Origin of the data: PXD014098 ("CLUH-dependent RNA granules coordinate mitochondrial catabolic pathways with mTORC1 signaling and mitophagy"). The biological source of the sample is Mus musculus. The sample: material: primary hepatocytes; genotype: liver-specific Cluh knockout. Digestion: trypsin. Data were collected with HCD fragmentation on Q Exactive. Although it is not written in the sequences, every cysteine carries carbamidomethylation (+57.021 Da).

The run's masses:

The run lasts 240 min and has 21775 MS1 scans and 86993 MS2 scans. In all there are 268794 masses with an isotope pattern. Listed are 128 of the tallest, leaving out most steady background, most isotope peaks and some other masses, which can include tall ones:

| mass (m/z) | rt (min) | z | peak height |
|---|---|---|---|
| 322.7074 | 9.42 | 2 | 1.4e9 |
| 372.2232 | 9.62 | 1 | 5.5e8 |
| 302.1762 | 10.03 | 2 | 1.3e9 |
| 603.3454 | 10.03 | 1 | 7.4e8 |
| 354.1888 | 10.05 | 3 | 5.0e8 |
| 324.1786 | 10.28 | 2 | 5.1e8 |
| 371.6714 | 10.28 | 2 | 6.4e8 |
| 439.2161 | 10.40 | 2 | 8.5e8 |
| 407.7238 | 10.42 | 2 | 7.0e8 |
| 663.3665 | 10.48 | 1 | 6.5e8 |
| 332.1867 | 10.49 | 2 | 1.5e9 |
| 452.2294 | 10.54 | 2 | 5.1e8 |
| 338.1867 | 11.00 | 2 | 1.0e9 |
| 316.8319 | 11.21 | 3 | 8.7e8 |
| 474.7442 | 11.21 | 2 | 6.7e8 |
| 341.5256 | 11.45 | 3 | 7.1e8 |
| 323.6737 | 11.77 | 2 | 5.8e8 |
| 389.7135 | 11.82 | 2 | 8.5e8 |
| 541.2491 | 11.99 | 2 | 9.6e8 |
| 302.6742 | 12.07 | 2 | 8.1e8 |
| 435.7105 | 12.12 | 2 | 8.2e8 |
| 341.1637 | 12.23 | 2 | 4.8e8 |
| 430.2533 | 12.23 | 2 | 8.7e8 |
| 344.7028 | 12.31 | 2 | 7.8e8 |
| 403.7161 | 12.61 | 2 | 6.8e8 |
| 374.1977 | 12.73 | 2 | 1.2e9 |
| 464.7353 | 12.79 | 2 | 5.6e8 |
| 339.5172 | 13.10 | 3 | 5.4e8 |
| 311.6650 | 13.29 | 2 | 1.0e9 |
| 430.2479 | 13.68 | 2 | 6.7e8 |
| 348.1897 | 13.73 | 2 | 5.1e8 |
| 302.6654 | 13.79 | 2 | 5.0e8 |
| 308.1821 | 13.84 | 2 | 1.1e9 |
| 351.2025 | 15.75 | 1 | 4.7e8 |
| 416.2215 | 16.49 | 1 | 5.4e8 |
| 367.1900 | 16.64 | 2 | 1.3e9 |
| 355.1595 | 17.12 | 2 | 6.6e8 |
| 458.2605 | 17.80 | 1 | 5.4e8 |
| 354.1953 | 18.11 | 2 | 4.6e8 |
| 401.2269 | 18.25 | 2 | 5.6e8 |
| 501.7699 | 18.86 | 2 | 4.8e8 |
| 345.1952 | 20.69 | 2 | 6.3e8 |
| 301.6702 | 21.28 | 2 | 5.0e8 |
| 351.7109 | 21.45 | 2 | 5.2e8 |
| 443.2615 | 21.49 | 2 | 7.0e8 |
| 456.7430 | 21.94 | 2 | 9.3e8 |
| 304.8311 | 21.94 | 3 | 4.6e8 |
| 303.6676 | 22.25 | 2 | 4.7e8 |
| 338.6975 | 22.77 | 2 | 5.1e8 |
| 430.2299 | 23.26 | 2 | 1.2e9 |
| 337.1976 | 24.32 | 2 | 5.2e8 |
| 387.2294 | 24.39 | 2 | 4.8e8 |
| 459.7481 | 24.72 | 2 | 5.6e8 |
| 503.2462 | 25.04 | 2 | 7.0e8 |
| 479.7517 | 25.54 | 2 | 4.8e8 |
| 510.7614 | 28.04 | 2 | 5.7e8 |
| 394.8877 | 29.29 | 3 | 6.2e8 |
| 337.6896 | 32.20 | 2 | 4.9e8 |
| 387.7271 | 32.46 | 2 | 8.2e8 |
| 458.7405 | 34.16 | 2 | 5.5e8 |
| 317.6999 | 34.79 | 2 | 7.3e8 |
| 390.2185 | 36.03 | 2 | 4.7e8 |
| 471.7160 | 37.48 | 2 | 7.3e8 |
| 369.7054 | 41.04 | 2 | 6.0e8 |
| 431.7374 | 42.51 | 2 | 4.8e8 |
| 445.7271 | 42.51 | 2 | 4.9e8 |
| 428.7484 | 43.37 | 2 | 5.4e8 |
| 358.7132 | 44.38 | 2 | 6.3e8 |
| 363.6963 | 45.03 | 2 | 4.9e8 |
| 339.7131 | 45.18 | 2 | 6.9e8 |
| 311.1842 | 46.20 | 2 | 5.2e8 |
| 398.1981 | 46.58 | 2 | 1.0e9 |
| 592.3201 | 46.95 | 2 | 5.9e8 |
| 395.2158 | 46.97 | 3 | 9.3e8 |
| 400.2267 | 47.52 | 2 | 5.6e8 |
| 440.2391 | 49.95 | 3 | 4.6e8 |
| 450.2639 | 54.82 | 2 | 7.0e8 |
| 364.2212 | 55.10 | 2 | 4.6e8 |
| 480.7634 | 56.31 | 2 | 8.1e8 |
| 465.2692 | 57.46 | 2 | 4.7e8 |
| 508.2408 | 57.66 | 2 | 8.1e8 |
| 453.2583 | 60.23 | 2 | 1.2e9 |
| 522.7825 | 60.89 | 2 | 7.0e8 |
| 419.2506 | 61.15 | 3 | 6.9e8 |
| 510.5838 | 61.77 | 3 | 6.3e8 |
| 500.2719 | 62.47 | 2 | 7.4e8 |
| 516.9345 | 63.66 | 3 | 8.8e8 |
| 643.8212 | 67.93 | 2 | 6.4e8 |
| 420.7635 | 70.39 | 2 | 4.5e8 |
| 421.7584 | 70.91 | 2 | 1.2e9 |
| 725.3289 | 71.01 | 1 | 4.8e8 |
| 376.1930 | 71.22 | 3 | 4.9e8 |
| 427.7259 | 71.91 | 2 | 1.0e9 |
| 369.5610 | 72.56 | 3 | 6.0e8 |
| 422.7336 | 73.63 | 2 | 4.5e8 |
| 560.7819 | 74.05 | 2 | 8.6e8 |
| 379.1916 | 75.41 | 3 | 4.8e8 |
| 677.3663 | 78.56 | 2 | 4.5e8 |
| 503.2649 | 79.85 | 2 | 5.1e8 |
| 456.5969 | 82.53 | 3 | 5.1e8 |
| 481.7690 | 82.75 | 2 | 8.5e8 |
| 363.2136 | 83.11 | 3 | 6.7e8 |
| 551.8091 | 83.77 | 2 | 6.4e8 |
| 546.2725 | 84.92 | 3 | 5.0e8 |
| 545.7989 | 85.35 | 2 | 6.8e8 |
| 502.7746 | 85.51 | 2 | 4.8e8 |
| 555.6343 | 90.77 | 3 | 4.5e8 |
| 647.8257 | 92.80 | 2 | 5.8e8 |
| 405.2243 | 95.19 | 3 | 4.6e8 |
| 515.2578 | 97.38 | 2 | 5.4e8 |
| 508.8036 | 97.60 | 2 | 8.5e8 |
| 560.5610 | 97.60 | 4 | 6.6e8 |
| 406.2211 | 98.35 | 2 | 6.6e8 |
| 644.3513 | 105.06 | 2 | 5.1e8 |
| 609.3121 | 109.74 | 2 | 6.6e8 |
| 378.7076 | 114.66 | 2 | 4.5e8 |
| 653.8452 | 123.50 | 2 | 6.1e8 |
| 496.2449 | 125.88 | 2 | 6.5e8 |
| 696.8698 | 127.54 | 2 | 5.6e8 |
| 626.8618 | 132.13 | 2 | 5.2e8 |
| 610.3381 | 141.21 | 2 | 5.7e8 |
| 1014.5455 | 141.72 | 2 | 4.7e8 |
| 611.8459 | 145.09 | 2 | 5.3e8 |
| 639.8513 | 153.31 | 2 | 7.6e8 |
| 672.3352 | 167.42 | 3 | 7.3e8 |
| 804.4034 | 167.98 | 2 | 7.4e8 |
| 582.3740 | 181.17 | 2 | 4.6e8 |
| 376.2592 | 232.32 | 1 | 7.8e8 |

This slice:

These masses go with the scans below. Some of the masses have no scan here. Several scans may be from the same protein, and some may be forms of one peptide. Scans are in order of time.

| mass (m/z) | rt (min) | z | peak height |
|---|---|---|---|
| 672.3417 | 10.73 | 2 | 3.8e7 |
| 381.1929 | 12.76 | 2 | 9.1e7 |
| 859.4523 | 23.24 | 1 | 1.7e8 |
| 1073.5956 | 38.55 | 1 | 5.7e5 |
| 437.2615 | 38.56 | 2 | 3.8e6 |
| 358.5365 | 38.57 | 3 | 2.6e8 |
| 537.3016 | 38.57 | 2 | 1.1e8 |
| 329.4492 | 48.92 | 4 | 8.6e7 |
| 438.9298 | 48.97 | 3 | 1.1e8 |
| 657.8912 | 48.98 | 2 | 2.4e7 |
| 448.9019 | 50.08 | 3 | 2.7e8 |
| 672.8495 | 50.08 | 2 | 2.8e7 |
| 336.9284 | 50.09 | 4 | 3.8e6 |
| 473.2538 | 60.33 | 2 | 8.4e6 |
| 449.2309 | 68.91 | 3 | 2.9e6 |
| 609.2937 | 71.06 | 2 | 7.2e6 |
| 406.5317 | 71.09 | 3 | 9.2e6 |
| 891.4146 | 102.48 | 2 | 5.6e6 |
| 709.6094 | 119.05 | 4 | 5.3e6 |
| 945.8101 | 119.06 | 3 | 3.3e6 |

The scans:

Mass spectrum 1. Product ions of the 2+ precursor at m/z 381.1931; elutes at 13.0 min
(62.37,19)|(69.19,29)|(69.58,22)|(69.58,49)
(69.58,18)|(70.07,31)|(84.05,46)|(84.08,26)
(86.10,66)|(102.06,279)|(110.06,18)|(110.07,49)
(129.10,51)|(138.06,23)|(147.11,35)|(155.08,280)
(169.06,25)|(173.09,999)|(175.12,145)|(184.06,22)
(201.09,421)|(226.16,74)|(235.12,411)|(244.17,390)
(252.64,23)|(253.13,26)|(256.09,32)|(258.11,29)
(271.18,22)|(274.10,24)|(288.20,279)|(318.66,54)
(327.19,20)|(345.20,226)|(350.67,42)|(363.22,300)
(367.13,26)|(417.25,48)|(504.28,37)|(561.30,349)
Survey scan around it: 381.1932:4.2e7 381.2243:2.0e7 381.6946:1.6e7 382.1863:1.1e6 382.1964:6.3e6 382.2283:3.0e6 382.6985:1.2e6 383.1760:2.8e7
Best hit: AEGSEIR 0.98
Protein: Protein disulfide-isomerase (P4hb, P09103)
Identified fragments: a2 at 173.09 | b2 at 201.09 | y5 at 561.30 | immonium E at 102.06 | y2 at 288.20 | y1 at 175.12 | immonium L/I at 86.10 | y3 at 417.25 | immonium E-H2O at 84.05 | y4 at 504.28 | internal EGS-H2O at 256.09 | b3 at 258.11 | internal EGS at 274.10 | y4²⁺ at 252.64 | y2-NH3 at 271.18

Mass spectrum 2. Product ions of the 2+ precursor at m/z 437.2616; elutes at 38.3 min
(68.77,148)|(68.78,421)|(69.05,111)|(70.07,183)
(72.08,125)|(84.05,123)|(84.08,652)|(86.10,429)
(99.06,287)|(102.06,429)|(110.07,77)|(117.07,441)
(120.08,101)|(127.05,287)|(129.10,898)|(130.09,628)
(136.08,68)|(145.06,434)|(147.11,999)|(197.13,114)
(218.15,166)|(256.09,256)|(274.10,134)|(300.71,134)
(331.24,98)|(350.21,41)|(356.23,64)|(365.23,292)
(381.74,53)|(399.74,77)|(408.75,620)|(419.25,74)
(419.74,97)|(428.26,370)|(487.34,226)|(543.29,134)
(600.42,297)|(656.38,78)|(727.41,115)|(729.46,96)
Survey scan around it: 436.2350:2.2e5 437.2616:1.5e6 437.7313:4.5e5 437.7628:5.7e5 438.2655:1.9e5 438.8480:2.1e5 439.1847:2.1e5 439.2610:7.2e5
Best hit: GSEIRLAK 0.99
Protein: Protein disulfide-isomerase (P4hb, P09103)
Identified fragments: y1 at 147.11 | y1-H2O at 129.10 | immonium K-NH3 at 84.08 | y1-NH3 at 130.09 | y7²⁺ at 408.75 | a2 at 117.07 | b2 at 145.06 | immonium E at 102.06 | immonium L/I at 86.10 | parent-H2O²⁺ at 428.26 | y5 at 600.42 | y6²⁺ at 365.23 | b2-H2O at 127.05 | b3-H2O at 256.09 | y4 at 487.34 | y2 at 218.15 | b5 at 543.29 | b3 at 274.10 | y5²⁺ at 300.71 | immonium E-H2O at 84.05 | b7 at 727.41 | y3 at 331.24 | y6 at 729.46 | b6 at 656.38 | y7-H2O²⁺ at 399.74 | y6-H2O²⁺ at 356.23

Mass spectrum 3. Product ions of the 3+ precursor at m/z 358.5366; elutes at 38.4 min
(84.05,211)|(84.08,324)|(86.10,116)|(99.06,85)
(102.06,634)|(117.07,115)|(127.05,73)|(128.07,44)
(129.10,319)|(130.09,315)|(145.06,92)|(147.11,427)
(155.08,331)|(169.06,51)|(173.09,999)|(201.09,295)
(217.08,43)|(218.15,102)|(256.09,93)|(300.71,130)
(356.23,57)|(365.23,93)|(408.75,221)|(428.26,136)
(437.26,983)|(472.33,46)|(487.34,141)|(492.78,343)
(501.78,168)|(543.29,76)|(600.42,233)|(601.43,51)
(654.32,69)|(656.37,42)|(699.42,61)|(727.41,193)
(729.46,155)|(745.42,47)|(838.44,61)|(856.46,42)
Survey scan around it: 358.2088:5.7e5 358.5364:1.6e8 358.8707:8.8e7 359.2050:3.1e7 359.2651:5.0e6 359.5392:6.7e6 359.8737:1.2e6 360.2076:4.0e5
Against scan 2, the neutral mass is about 200.08 Da heavier. The two peak together, so the shorter may have broken off the longer in the ion source. Shared peaks include that scan's y1, y2, y4, y5, y5²⁺, y6, y6²⁺ and y7²⁺. Moved by the same mass: scan 2's b6 to 856.46 (b8 here).
Best hit: AEGSEIRLAK 0.99
Protein: Protein disulfide-isomerase (P4hb, P09103)
Identified fragments: a2 at 173.09 | y8²⁺ at 437.26 | immonium E at 102.06 | y1 at 147.11 | y9-H2O²⁺ at 492.78 | immonium K-NH3 at 84.08 | y1-H2O at 129.10 | y1-NH3 at 130.09 | b2 at 201.09 | y5 at 600.42 | y7²⁺ at 408.75 | immonium E-H2O at 84.05 | y9²⁺ at 501.78 | y6 at 729.46 | y4 at 487.34 | y8-H2O²⁺ at 428.26 | y5²⁺ at 300.71 | immonium L/I at 86.10 | internal GS-CO at 117.07 | y2 at 218.15 | y6²⁺ at 365.23 | internal GS at 145.06 | internal GS-H2O at 127.05 | b8-H2O at 838.44 | y6-H2O²⁺ at 356.23 | internal SE at 217.08 | b8 at 856.46

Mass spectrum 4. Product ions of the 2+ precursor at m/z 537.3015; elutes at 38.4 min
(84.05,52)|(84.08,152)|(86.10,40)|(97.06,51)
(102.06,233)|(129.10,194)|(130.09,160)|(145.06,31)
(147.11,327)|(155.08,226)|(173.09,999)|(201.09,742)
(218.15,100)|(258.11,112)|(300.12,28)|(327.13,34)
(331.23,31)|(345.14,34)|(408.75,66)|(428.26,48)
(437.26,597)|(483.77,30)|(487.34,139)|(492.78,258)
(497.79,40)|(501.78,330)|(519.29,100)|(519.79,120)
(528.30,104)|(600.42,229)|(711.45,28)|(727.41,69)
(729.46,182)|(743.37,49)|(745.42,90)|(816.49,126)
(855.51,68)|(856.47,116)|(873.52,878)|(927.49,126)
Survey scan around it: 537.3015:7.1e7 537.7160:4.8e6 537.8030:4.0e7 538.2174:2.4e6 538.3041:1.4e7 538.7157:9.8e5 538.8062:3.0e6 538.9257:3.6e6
Same neutral mass as scan 3, at another charge and at about the same time. The peaks in common include scan 3's y1, y2, y4, y5, y6, y7²⁺, y8²⁺ and y9²⁺.
Best hit: AEGSEIRLAK 0.99
Protein: Protein disulfide-isomerase (P4hb, P09103)
Identified fragments: a2 at 173.09 | y8 at 873.52 | b2 at 201.09 | y8²⁺ at 437.26 | y9²⁺ at 501.78 | y1 at 147.11 | y9-H2O²⁺ at 492.78 | immonium E at 102.06 | y5 at 600.42 | y1-H2O at 129.10 | y6 at 729.46 | y1-NH3 at 130.09 | immonium K-NH3 at 84.08 | y4 at 487.34 | y7 at 816.49 | b9 at 927.49 | b3 at 258.11 | parent-H2O²⁺ at 528.30 | y2 at 218.15 | y8-H2O at 855.51 | y7²⁺ at 408.75 | immonium E-H2O at 84.05 | b7 at 743.37 | y8-H2O²⁺ at 428.26 | immonium L/I at 86.10 | b4 at 345.14 | b4-H2O at 327.13 | internal GS at 145.06 | y3 at 331.23 | y6-H2O at 711.45

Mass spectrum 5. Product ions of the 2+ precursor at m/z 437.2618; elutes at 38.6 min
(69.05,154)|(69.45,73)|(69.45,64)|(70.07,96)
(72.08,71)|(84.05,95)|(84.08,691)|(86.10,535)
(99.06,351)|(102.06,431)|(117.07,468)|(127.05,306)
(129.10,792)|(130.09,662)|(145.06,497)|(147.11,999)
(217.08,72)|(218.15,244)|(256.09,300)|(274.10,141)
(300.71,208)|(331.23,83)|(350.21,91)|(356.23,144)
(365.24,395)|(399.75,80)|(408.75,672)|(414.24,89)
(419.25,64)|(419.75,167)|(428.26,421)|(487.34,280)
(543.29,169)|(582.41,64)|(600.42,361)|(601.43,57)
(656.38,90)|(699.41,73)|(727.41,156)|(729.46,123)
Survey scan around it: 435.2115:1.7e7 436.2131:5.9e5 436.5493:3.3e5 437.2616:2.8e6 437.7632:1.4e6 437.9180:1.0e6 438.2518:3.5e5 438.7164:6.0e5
Same precursor as scan 2 and at about the same time. The peaks in common include that scan's y2, y3, y4, y5, y5²⁺, y6, y6²⁺ and y7²⁺.
Best hit: GSEIRLAK 0.99
Protein: Protein disulfide-isomerase (P4hb, P09103)
Identified fragments: y1 at 147.11 | y1-H2O at 129.10 | immonium K-NH3 at 84.08 | y7²⁺ at 408.75 | y1-NH3 at 130.09 | immonium L/I at 86.10 | b2 at 145.06 | a2 at 117.07 | immonium E at 102.06 | parent-H2O²⁺ at 428.26 | y6²⁺ at 365.24 | y5 at 600.42 | b2-H2O at 127.05 | b3-H2O at 256.09 | y4 at 487.34 | y2 at 218.15 | y5²⁺ at 300.71 | b5 at 543.29 | b7 at 727.41 | y6-H2O²⁺ at 356.23 | b3 at 274.10 | y6 at 729.46 | immonium E-H2O at 84.05 | b6 at 656.38 | y3 at 331.23 | y7-H2O²⁺ at 399.75 | a7 at 699.41 | internal SE at 217.08

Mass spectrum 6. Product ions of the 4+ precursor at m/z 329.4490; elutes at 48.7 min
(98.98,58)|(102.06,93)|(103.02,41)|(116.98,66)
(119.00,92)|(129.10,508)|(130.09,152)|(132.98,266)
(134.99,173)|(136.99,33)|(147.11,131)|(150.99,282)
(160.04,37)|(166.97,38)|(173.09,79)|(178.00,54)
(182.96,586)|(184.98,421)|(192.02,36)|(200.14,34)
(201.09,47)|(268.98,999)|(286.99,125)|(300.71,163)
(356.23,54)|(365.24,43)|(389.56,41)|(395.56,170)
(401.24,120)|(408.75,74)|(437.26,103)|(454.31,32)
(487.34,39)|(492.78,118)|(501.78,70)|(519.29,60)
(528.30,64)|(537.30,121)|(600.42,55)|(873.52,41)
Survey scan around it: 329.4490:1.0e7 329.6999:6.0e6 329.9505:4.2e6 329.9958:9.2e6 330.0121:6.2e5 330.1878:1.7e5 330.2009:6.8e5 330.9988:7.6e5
Relative to scan 4, the neutral mass is about 241.18 Da heavier. The peaks in common include scan 4's y1, y4, y5, y7²⁺, y8, y8²⁺ and y9²⁺.
Best hit: LKAEGSEIRLAK 0.99
Protein: Protein disulfide-isomerase (P4hb, P09103)
Identified fragments: y1-H2O at 129.10 | y5²⁺ at 300.71 | y1-NH3 at 130.09 | y1 at 147.11 | y10²⁺ at 537.30 | y11³⁺ at 401.24 | b9²⁺ at 492.78 | y8²⁺ at 437.26 | immonium E at 102.06 | y7²⁺ at 408.75 | y9²⁺ at 501.78 | y10-H2O²⁺ at 528.30 | y5 at 600.42 | y6-H2O²⁺ at 356.23 | y6²⁺ at 365.24 | y8 at 873.52 | y4 at 487.34 | y2-H2O at 200.14 | internal IRLA at 454.31

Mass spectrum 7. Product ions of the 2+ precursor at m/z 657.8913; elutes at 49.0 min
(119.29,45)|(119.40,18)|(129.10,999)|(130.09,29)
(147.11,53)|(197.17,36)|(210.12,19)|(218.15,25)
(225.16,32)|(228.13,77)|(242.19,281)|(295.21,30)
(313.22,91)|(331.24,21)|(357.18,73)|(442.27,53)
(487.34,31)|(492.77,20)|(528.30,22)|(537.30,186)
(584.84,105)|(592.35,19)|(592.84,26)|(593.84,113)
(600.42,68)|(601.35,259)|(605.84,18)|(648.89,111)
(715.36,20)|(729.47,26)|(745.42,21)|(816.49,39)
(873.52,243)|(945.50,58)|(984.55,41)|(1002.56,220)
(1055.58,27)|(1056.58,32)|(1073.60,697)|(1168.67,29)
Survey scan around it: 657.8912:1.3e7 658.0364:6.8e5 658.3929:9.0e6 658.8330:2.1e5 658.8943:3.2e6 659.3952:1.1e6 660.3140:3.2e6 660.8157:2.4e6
The same neutral mass as scan 6, in a different charge state and at about the same time. The peaks in common include scan 6's y1, y4, y5, y8 and y10²⁺.
Best hit: LKAEGSEIRLAK 0.99
Protein: Protein disulfide-isomerase (P4hb, P09103)
Identified fragments: y1-H2O at 129.10 | y10 at 1073.60 | b2 at 242.19 | y11²⁺ at 601.35 | y8 at 873.52 | y9 at 1002.56 | y10²⁺ at 537.30 | parent-H2O²⁺ at 648.89 | b11²⁺ at 584.84 | b3 at 313.22 | y5 at 600.42 | y1 at 147.11 | b4 at 442.27 | b9 at 984.55 | y7 at 816.49 | b2-NH3 at 225.16 | y10-NH3 at 1056.58 | y4 at 487.34 | b3-H2O at 295.21 | b11 at 1168.67 | y1-NH3 at 130.09 | y10-H2O at 1055.58 | y11-NH3²⁺ at 592.84 | y6 at 729.47 | y2 at 218.15 | y10-H2O²⁺ at 528.30 | y3 at 331.24 | b7 at 715.36 | y11-H2O²⁺ at 592.35

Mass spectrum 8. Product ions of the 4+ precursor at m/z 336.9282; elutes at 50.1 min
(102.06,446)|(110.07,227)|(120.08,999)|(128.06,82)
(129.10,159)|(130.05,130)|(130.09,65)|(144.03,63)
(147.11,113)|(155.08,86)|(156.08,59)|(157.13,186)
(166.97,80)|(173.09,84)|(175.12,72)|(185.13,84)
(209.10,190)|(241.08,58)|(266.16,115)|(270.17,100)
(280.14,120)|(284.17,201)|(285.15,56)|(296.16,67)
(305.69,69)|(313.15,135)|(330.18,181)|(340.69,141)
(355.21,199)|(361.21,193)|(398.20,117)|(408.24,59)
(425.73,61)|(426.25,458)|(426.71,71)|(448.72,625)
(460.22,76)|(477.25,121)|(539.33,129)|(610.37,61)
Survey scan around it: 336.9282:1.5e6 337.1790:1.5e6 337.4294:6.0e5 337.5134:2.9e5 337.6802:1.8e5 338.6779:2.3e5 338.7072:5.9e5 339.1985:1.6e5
Best hit: KSNFEEALAAHK 0.99
Protein: Protein disulfide-isomerase (P4hb, P09103)
Identified fragments: immonium F at 120.08 | y4 at 426.25 | immonium E at 102.06 | immonium H at 110.07 | y2 at 284.17 | y3 at 355.21 | y7-H2O²⁺ at 361.21 | internal AH at 209.10 | internal AL-CO at 157.13 | b3 at 330.18 | y1-H2O at 129.10 | b3-NH3 at 313.15 | y5 at 539.33 | b4 at 477.25 | internal AAH at 280.14 | y2-H2O at 266.16 | y1 at 147.11 | y5²⁺ at 270.17 | internal AL at 185.13 | b4-NH3 at 460.22 | y6²⁺ at 305.69 | y1-NH3 at 130.09 | y8-H2O²⁺ at 425.73 | y6 at 610.37 | y4-H2O at 408.24

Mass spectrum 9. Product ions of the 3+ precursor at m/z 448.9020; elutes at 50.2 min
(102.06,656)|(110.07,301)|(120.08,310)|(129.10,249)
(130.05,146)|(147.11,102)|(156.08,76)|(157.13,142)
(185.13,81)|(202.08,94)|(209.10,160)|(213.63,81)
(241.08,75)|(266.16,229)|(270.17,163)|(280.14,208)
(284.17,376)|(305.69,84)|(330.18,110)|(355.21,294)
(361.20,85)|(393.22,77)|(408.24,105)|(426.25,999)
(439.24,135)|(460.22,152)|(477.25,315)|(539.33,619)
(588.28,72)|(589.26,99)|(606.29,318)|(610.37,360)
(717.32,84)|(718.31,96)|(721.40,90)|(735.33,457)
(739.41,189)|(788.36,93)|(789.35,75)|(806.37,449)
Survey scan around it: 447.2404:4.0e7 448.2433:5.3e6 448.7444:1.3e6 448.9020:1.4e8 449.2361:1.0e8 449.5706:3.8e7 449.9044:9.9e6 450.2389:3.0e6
The same neutral mass as scan 8, at another charge and at about the same time. The peaks in common include that scan's y1, y2, y3, y4, y5, y5²⁺, y6 and y6²⁺.
Best hit: KSNFEEALAAHK 0.99
Protein: Protein disulfide-isomerase (P4hb, P09103)
Identified fragments: y4 at 426.25 | immonium E at 102.06 | y5 at 539.33 | b6 at 735.33 | b7 at 806.37 | y2 at 284.17 | y6 at 610.37 | b5 at 606.29 | b4 at 477.25 | immonium F at 120.08 | immonium H at 110.07 | y3 at 355.21 | y1-H2O at 129.10 | y2-H2O at 266.16 | internal AAH at 280.14 | y7 at 739.41 | y5²⁺ at 270.17 | internal AH at 209.10 | internal AL-CO at 157.13 | b3 at 330.18 | y4-H2O at 408.24 | y1 at 147.11 | b5-NH3 at 589.26 | b6-NH3 at 718.31 | internal SN at 202.08 | b7-H2O at 788.36 | y7-H2O at 721.40 | y7-H2O²⁺ at 361.20 | b6-H2O at 717.32 | y6²⁺ at 305.69 | y4²⁺ at 213.63 | internal AL at 185.13 | internal LAAH at 393.22 | b7-NH3 at 789.35 | b5-H2O at 588.28

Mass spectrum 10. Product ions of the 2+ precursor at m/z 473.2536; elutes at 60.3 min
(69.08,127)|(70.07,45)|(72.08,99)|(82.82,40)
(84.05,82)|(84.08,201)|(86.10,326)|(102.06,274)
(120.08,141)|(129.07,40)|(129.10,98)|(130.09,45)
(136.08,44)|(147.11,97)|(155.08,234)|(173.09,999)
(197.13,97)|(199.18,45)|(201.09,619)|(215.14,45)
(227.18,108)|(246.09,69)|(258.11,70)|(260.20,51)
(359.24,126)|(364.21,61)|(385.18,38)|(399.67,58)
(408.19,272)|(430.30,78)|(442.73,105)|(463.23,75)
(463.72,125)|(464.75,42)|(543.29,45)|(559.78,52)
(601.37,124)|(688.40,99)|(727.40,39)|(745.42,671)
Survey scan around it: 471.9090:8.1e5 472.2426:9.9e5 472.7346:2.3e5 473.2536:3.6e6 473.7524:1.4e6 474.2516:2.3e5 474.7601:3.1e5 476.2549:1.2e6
Against scan 3, the neutral mass is about 128.10 Da lighter. Recurring here: that scan's b2. Moved by the same mass: that scan's y4 to 359.24 (y3 here), y6 to 601.37 (y5 here).
Best hit: AEGSEIRLA 0.98
Protein: Protein disulfide-isomerase (P4hb, P09103)
Identified fragments: a2 at 173.09 | y7 at 745.42 | b2 at 201.09 | immonium L/I at 86.10 | immonium E at 102.06 | y3 at 359.24 | y5 at 601.37 | y6 at 688.40 | immonium E-H2O at 84.05 | b3 at 258.11 | y7-H2O²⁺ at 364.21 | y7-H2O at 727.40

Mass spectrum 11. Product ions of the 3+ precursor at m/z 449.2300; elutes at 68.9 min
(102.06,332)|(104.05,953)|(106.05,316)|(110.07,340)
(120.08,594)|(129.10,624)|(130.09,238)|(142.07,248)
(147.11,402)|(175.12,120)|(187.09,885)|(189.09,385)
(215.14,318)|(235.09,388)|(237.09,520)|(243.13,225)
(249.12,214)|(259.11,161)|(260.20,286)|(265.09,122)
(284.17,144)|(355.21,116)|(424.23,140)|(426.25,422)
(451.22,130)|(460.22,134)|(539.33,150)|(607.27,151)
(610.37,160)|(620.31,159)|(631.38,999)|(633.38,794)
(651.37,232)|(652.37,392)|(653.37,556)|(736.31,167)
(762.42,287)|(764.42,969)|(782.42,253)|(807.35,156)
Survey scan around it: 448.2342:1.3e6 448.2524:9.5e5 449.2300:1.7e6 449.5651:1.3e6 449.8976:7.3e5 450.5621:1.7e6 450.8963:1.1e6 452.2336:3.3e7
Against scan 9, the neutral mass is about 0.98 Da heavier. Shared peaks include that scan's y1, y2, y3, y4, y5 and y6. Moved by the same mass: scan 9's b5 to 607.27, b6 to 736.31, b7 to 807.35.
Best hit: KSN(deam)FEEALAAHK 0.95
Protein: Protein disulfide-isomerase (P4hb, P09103)
Identified fragments: y1-H2O at 129.10 | immonium F at 120.08 | y4 at 426.25 | y1 at 147.11 | immonium H at 110.07 | immonium E at 102.06 | y1-NH3 at 130.09 | b6 at 736.31 | y6 at 610.37 | b7 at 807.35 | b5 at 607.27 | y5 at 539.33 | y2 at 284.17 | b4-H2O at 460.22 | y3 at 355.21

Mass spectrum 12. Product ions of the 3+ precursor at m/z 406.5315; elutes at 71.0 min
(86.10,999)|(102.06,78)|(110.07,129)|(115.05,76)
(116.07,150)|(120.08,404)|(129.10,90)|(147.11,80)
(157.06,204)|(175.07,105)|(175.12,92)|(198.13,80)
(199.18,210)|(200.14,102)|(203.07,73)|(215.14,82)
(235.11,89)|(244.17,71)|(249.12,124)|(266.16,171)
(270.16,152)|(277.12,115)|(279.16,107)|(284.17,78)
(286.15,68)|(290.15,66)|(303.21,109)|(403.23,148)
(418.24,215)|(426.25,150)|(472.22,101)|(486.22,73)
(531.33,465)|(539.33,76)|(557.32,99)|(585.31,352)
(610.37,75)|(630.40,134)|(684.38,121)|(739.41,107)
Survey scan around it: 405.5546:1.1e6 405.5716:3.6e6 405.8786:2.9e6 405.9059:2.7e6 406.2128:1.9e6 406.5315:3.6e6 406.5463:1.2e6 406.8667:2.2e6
Relative to scan 11, the neutral mass is about 128.10 Da lighter. Shared peaks include that scan's y1, y2, y4, y5 and y6.
Best hit: SN(deam)FEEALAAHK 0.95
Protein: Protein disulfide-isomerase (P4hb, P09103)
Identified fragments: immonium L/I at 86.10 | immonium F at 120.08 | y2-H2O at 266.16 | y4 at 426.25 | immonium H at 110.07 | y7 at 739.41 | a2 at 175.07 | y1-H2O at 129.10 | y1 at 147.11 | immonium E at 102.06 | y2 at 284.17 | y5 at 539.33 | y6 at 610.37 | b2 at 203.07

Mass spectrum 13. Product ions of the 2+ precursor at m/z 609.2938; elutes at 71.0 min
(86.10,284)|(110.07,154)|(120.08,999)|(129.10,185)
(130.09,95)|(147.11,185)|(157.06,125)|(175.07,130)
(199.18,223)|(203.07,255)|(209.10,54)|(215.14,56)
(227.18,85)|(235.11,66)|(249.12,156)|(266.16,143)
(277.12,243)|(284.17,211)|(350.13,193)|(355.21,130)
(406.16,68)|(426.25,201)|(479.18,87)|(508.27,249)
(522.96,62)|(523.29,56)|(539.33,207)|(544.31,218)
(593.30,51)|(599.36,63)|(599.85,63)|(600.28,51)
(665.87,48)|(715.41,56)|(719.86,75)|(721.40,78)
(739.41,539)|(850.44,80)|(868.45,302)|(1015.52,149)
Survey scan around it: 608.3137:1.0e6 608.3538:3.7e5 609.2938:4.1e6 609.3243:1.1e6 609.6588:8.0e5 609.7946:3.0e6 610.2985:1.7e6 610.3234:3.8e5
Same neutral mass as scan 12, at another charge and at about the same time. The peaks in common include scan 12's b2, y1, y2, y4, y5 and y7.
Best hit: SN(deam)FEEALAAHK 0.98
Protein: Protein disulfide-isomerase (P4hb, P09103)
Identified fragments: immonium F at 120.08 | y7 at 739.41 | y8 at 868.45 | immonium L/I at 86.10 | b2 at 203.07 | y9²⁺ at 508.27 | internal FE at 277.12 | y2 at 284.17 | y5 at 539.33 | y4 at 426.25 | b3 at 350.13 | y1-H2O at 129.10 | y1 at 147.11 | internal FE-CO at 249.12 | immonium H at 110.07 | y9 at 1015.52 | y2-H2O at 266.16 | a2 at 175.07 | y3 at 355.21 | y1-NH3 at 130.09 | b4 at 479.18 | y8-H2O at 850.44 | y7-H2O at 721.40 | internal FEE at 406.16 | internal AH at 209.10

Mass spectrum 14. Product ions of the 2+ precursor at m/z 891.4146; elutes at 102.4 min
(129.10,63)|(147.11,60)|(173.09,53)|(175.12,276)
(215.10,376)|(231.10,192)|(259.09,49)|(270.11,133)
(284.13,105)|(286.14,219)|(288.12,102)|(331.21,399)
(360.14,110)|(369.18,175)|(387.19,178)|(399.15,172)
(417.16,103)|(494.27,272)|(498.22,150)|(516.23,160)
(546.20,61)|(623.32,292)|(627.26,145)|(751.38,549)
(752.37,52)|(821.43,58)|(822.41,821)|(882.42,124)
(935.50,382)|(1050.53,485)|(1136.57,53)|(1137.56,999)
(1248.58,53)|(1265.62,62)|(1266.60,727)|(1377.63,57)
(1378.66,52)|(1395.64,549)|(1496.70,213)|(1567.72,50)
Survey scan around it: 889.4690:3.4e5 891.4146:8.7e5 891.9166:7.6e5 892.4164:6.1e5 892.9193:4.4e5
Best hit: VDATEESDLAQQ(deam)YGVR 0.95
Protein: Protein disulfide-isomerase (P4hb, P09103)
Identified fragments: y10 at 1137.56 | y7 at 822.41 | y11 at 1266.60 | y6 at 751.38 | y12 at 1395.64 | y9 at 1050.53 | y3 at 331.21 | y8 at 935.50 | b2 at 215.10 | y5 at 623.32 | y1 at 175.12 | y4 at 494.27 | b3 at 286.14 | y13 at 1496.70 | internal TE at 231.10 | b4 at 387.19 | b4-H2O at 369.18 | b5 at 516.23 | b5-H2O at 498.22 | b6-H2O at 627.26 | internal DAT-H2O at 270.11 | parent-H2O²⁺ at 882.42 | internal TEE at 360.14 | internal DATE at 417.16 | internal DAT at 288.12 | y12-H2O at 1377.63 | y11-H2O at 1248.58 | internal AT at 173.09 | y14 at 1567.72 | internal EE at 259.09

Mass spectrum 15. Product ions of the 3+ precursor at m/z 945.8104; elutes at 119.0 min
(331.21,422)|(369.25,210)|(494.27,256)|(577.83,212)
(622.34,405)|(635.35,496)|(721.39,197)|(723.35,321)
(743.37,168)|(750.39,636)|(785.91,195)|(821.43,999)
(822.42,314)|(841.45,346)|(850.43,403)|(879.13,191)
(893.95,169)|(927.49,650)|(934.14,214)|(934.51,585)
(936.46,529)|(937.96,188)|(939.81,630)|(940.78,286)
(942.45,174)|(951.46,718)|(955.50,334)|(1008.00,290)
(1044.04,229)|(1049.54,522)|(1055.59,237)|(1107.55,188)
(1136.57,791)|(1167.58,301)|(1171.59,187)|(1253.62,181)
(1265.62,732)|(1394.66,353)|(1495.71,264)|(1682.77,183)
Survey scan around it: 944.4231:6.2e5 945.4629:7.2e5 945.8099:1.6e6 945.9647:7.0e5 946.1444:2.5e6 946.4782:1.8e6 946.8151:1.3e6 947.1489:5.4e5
Best hit: AEGSEIRLAKVDATEESDLAQQYGVR 0.99
Protein: Protein disulfide-isomerase (P4hb, P09103)
Identified fragments: y7 at 821.43 | y10 at 1136.57 | y11 at 1265.62 | b18²⁺ at 951.46 | b9 at 927.49 | y6 at 750.39 | parent-H2O³⁺ at 939.81 | y8 at 934.51 | y9 at 1049.54 | b12²⁺ at 635.35 | y3 at 331.21 | y5 at 622.34 | b16²⁺ at 850.43 | y12 at 1394.66 | b19²⁺ at 1008.00 | y13 at 1495.71 | y4 at 494.27 | b10 at 1055.59 | b11²⁺ at 577.83 | b14²⁺ at 721.39 | b15²⁺ at 785.91 | b21²⁺ at 1107.55 | b22²⁺ at 1171.59 | b18-H2O²⁺ at 942.45 | b17²⁺ at 893.95 | b7 at 743.37

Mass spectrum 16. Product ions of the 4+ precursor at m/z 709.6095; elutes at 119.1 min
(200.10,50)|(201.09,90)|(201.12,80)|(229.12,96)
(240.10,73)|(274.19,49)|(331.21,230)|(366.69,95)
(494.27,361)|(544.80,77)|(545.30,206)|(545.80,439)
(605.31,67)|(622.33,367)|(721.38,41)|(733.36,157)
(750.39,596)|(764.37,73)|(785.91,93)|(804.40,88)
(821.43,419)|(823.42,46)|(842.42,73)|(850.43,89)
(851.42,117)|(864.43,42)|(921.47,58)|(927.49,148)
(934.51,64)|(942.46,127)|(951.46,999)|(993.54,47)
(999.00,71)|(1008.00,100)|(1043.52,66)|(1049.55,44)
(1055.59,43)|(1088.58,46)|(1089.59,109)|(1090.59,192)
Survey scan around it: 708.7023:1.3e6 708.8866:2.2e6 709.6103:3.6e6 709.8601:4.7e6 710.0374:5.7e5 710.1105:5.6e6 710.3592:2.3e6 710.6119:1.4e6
The same neutral mass as scan 15, in a different charge state and at about the same time. The peaks in common include that scan's b19²⁺, y3, y4, y5, y6, y7, y8 and y9.
Best hit: AEGSEIRLAKVDATEESDLAQQYGVR 0.99
Protein: Protein disulfide-isomerase (P4hb, P09103)
Identified fragments: b18²⁺ at 951.46 | y6 at 750.39 | y7 at 821.43 | y5 at 622.33 | y4 at 494.27 | y3 at 331.21 | y6-NH3 at 733.36 | b9 at 927.49 | b18-H2O²⁺ at 942.46 | b19²⁺ at 1008.00 | internal DL at 229.12 | b15²⁺ at 785.91 | b2 at 201.09 | b16²⁺ at 850.43 | y7-NH3 at 804.40 | internal DL-CO at 201.12 | b3-H2O at 240.10 | b19-H2O²⁺ at 999.00 | y5-NH3 at 605.31 | b20²⁺ at 1043.52 | y8 at 934.51 | internal AQ at 200.10 | y2 at 274.19 | y9 at 1049.55 | b10 at 1055.59 | b14²⁺ at 721.38

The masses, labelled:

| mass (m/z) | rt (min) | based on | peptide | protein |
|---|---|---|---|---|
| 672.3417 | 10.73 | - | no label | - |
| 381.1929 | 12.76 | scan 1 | AEGSEIR | P4hb |
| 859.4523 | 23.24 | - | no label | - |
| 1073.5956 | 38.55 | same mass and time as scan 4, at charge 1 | AEGSEIRLAK | P4hb |
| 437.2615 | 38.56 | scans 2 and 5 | GSEIRLAK | P4hb |
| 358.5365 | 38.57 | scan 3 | AEGSEIRLAK | P4hb |
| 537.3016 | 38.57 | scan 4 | AEGSEIRLAK | P4hb |
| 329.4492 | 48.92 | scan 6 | LKAEGSEIRLAK | P4hb |
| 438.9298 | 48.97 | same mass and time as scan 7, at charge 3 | LKAEGSEIRLAK | P4hb |
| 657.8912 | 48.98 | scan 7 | LKAEGSEIRLAK | P4hb |
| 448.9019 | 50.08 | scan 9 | KSNFEEALAAHK | P4hb |
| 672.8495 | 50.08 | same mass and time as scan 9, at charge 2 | KSNFEEALAAHK | P4hb |
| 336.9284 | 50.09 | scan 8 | KSNFEEALAAHK | P4hb |
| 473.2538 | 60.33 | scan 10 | AEGSEIRLA | P4hb |
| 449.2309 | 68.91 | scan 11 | KSN(deam)FEEALAAHK | P4hb |
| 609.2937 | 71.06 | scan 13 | SN(deam)FEEALAAHK | P4hb |
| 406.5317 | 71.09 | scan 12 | SN(deam)FEEALAAHK | P4hb |
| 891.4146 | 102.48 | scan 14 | VDATEESDLAQQ(deam)YGVR | P4hb |
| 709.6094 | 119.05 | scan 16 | AEGSEIRLAKVDATEESDLAQQYGVR | P4hb |
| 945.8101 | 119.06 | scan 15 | AEGSEIRLAKVDATEESDLAQQYGVR | P4hb |

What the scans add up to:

- Scans 1, 2, 3, 4, 5, 6, 7, 8, 9, 10, 11, 12, 13, 14, 15 and 16: 9 peptides of Protein disulfide-isomerase (P4hb, P09103). These scans cover residues 33-44 and 72-99 of its 509 residues.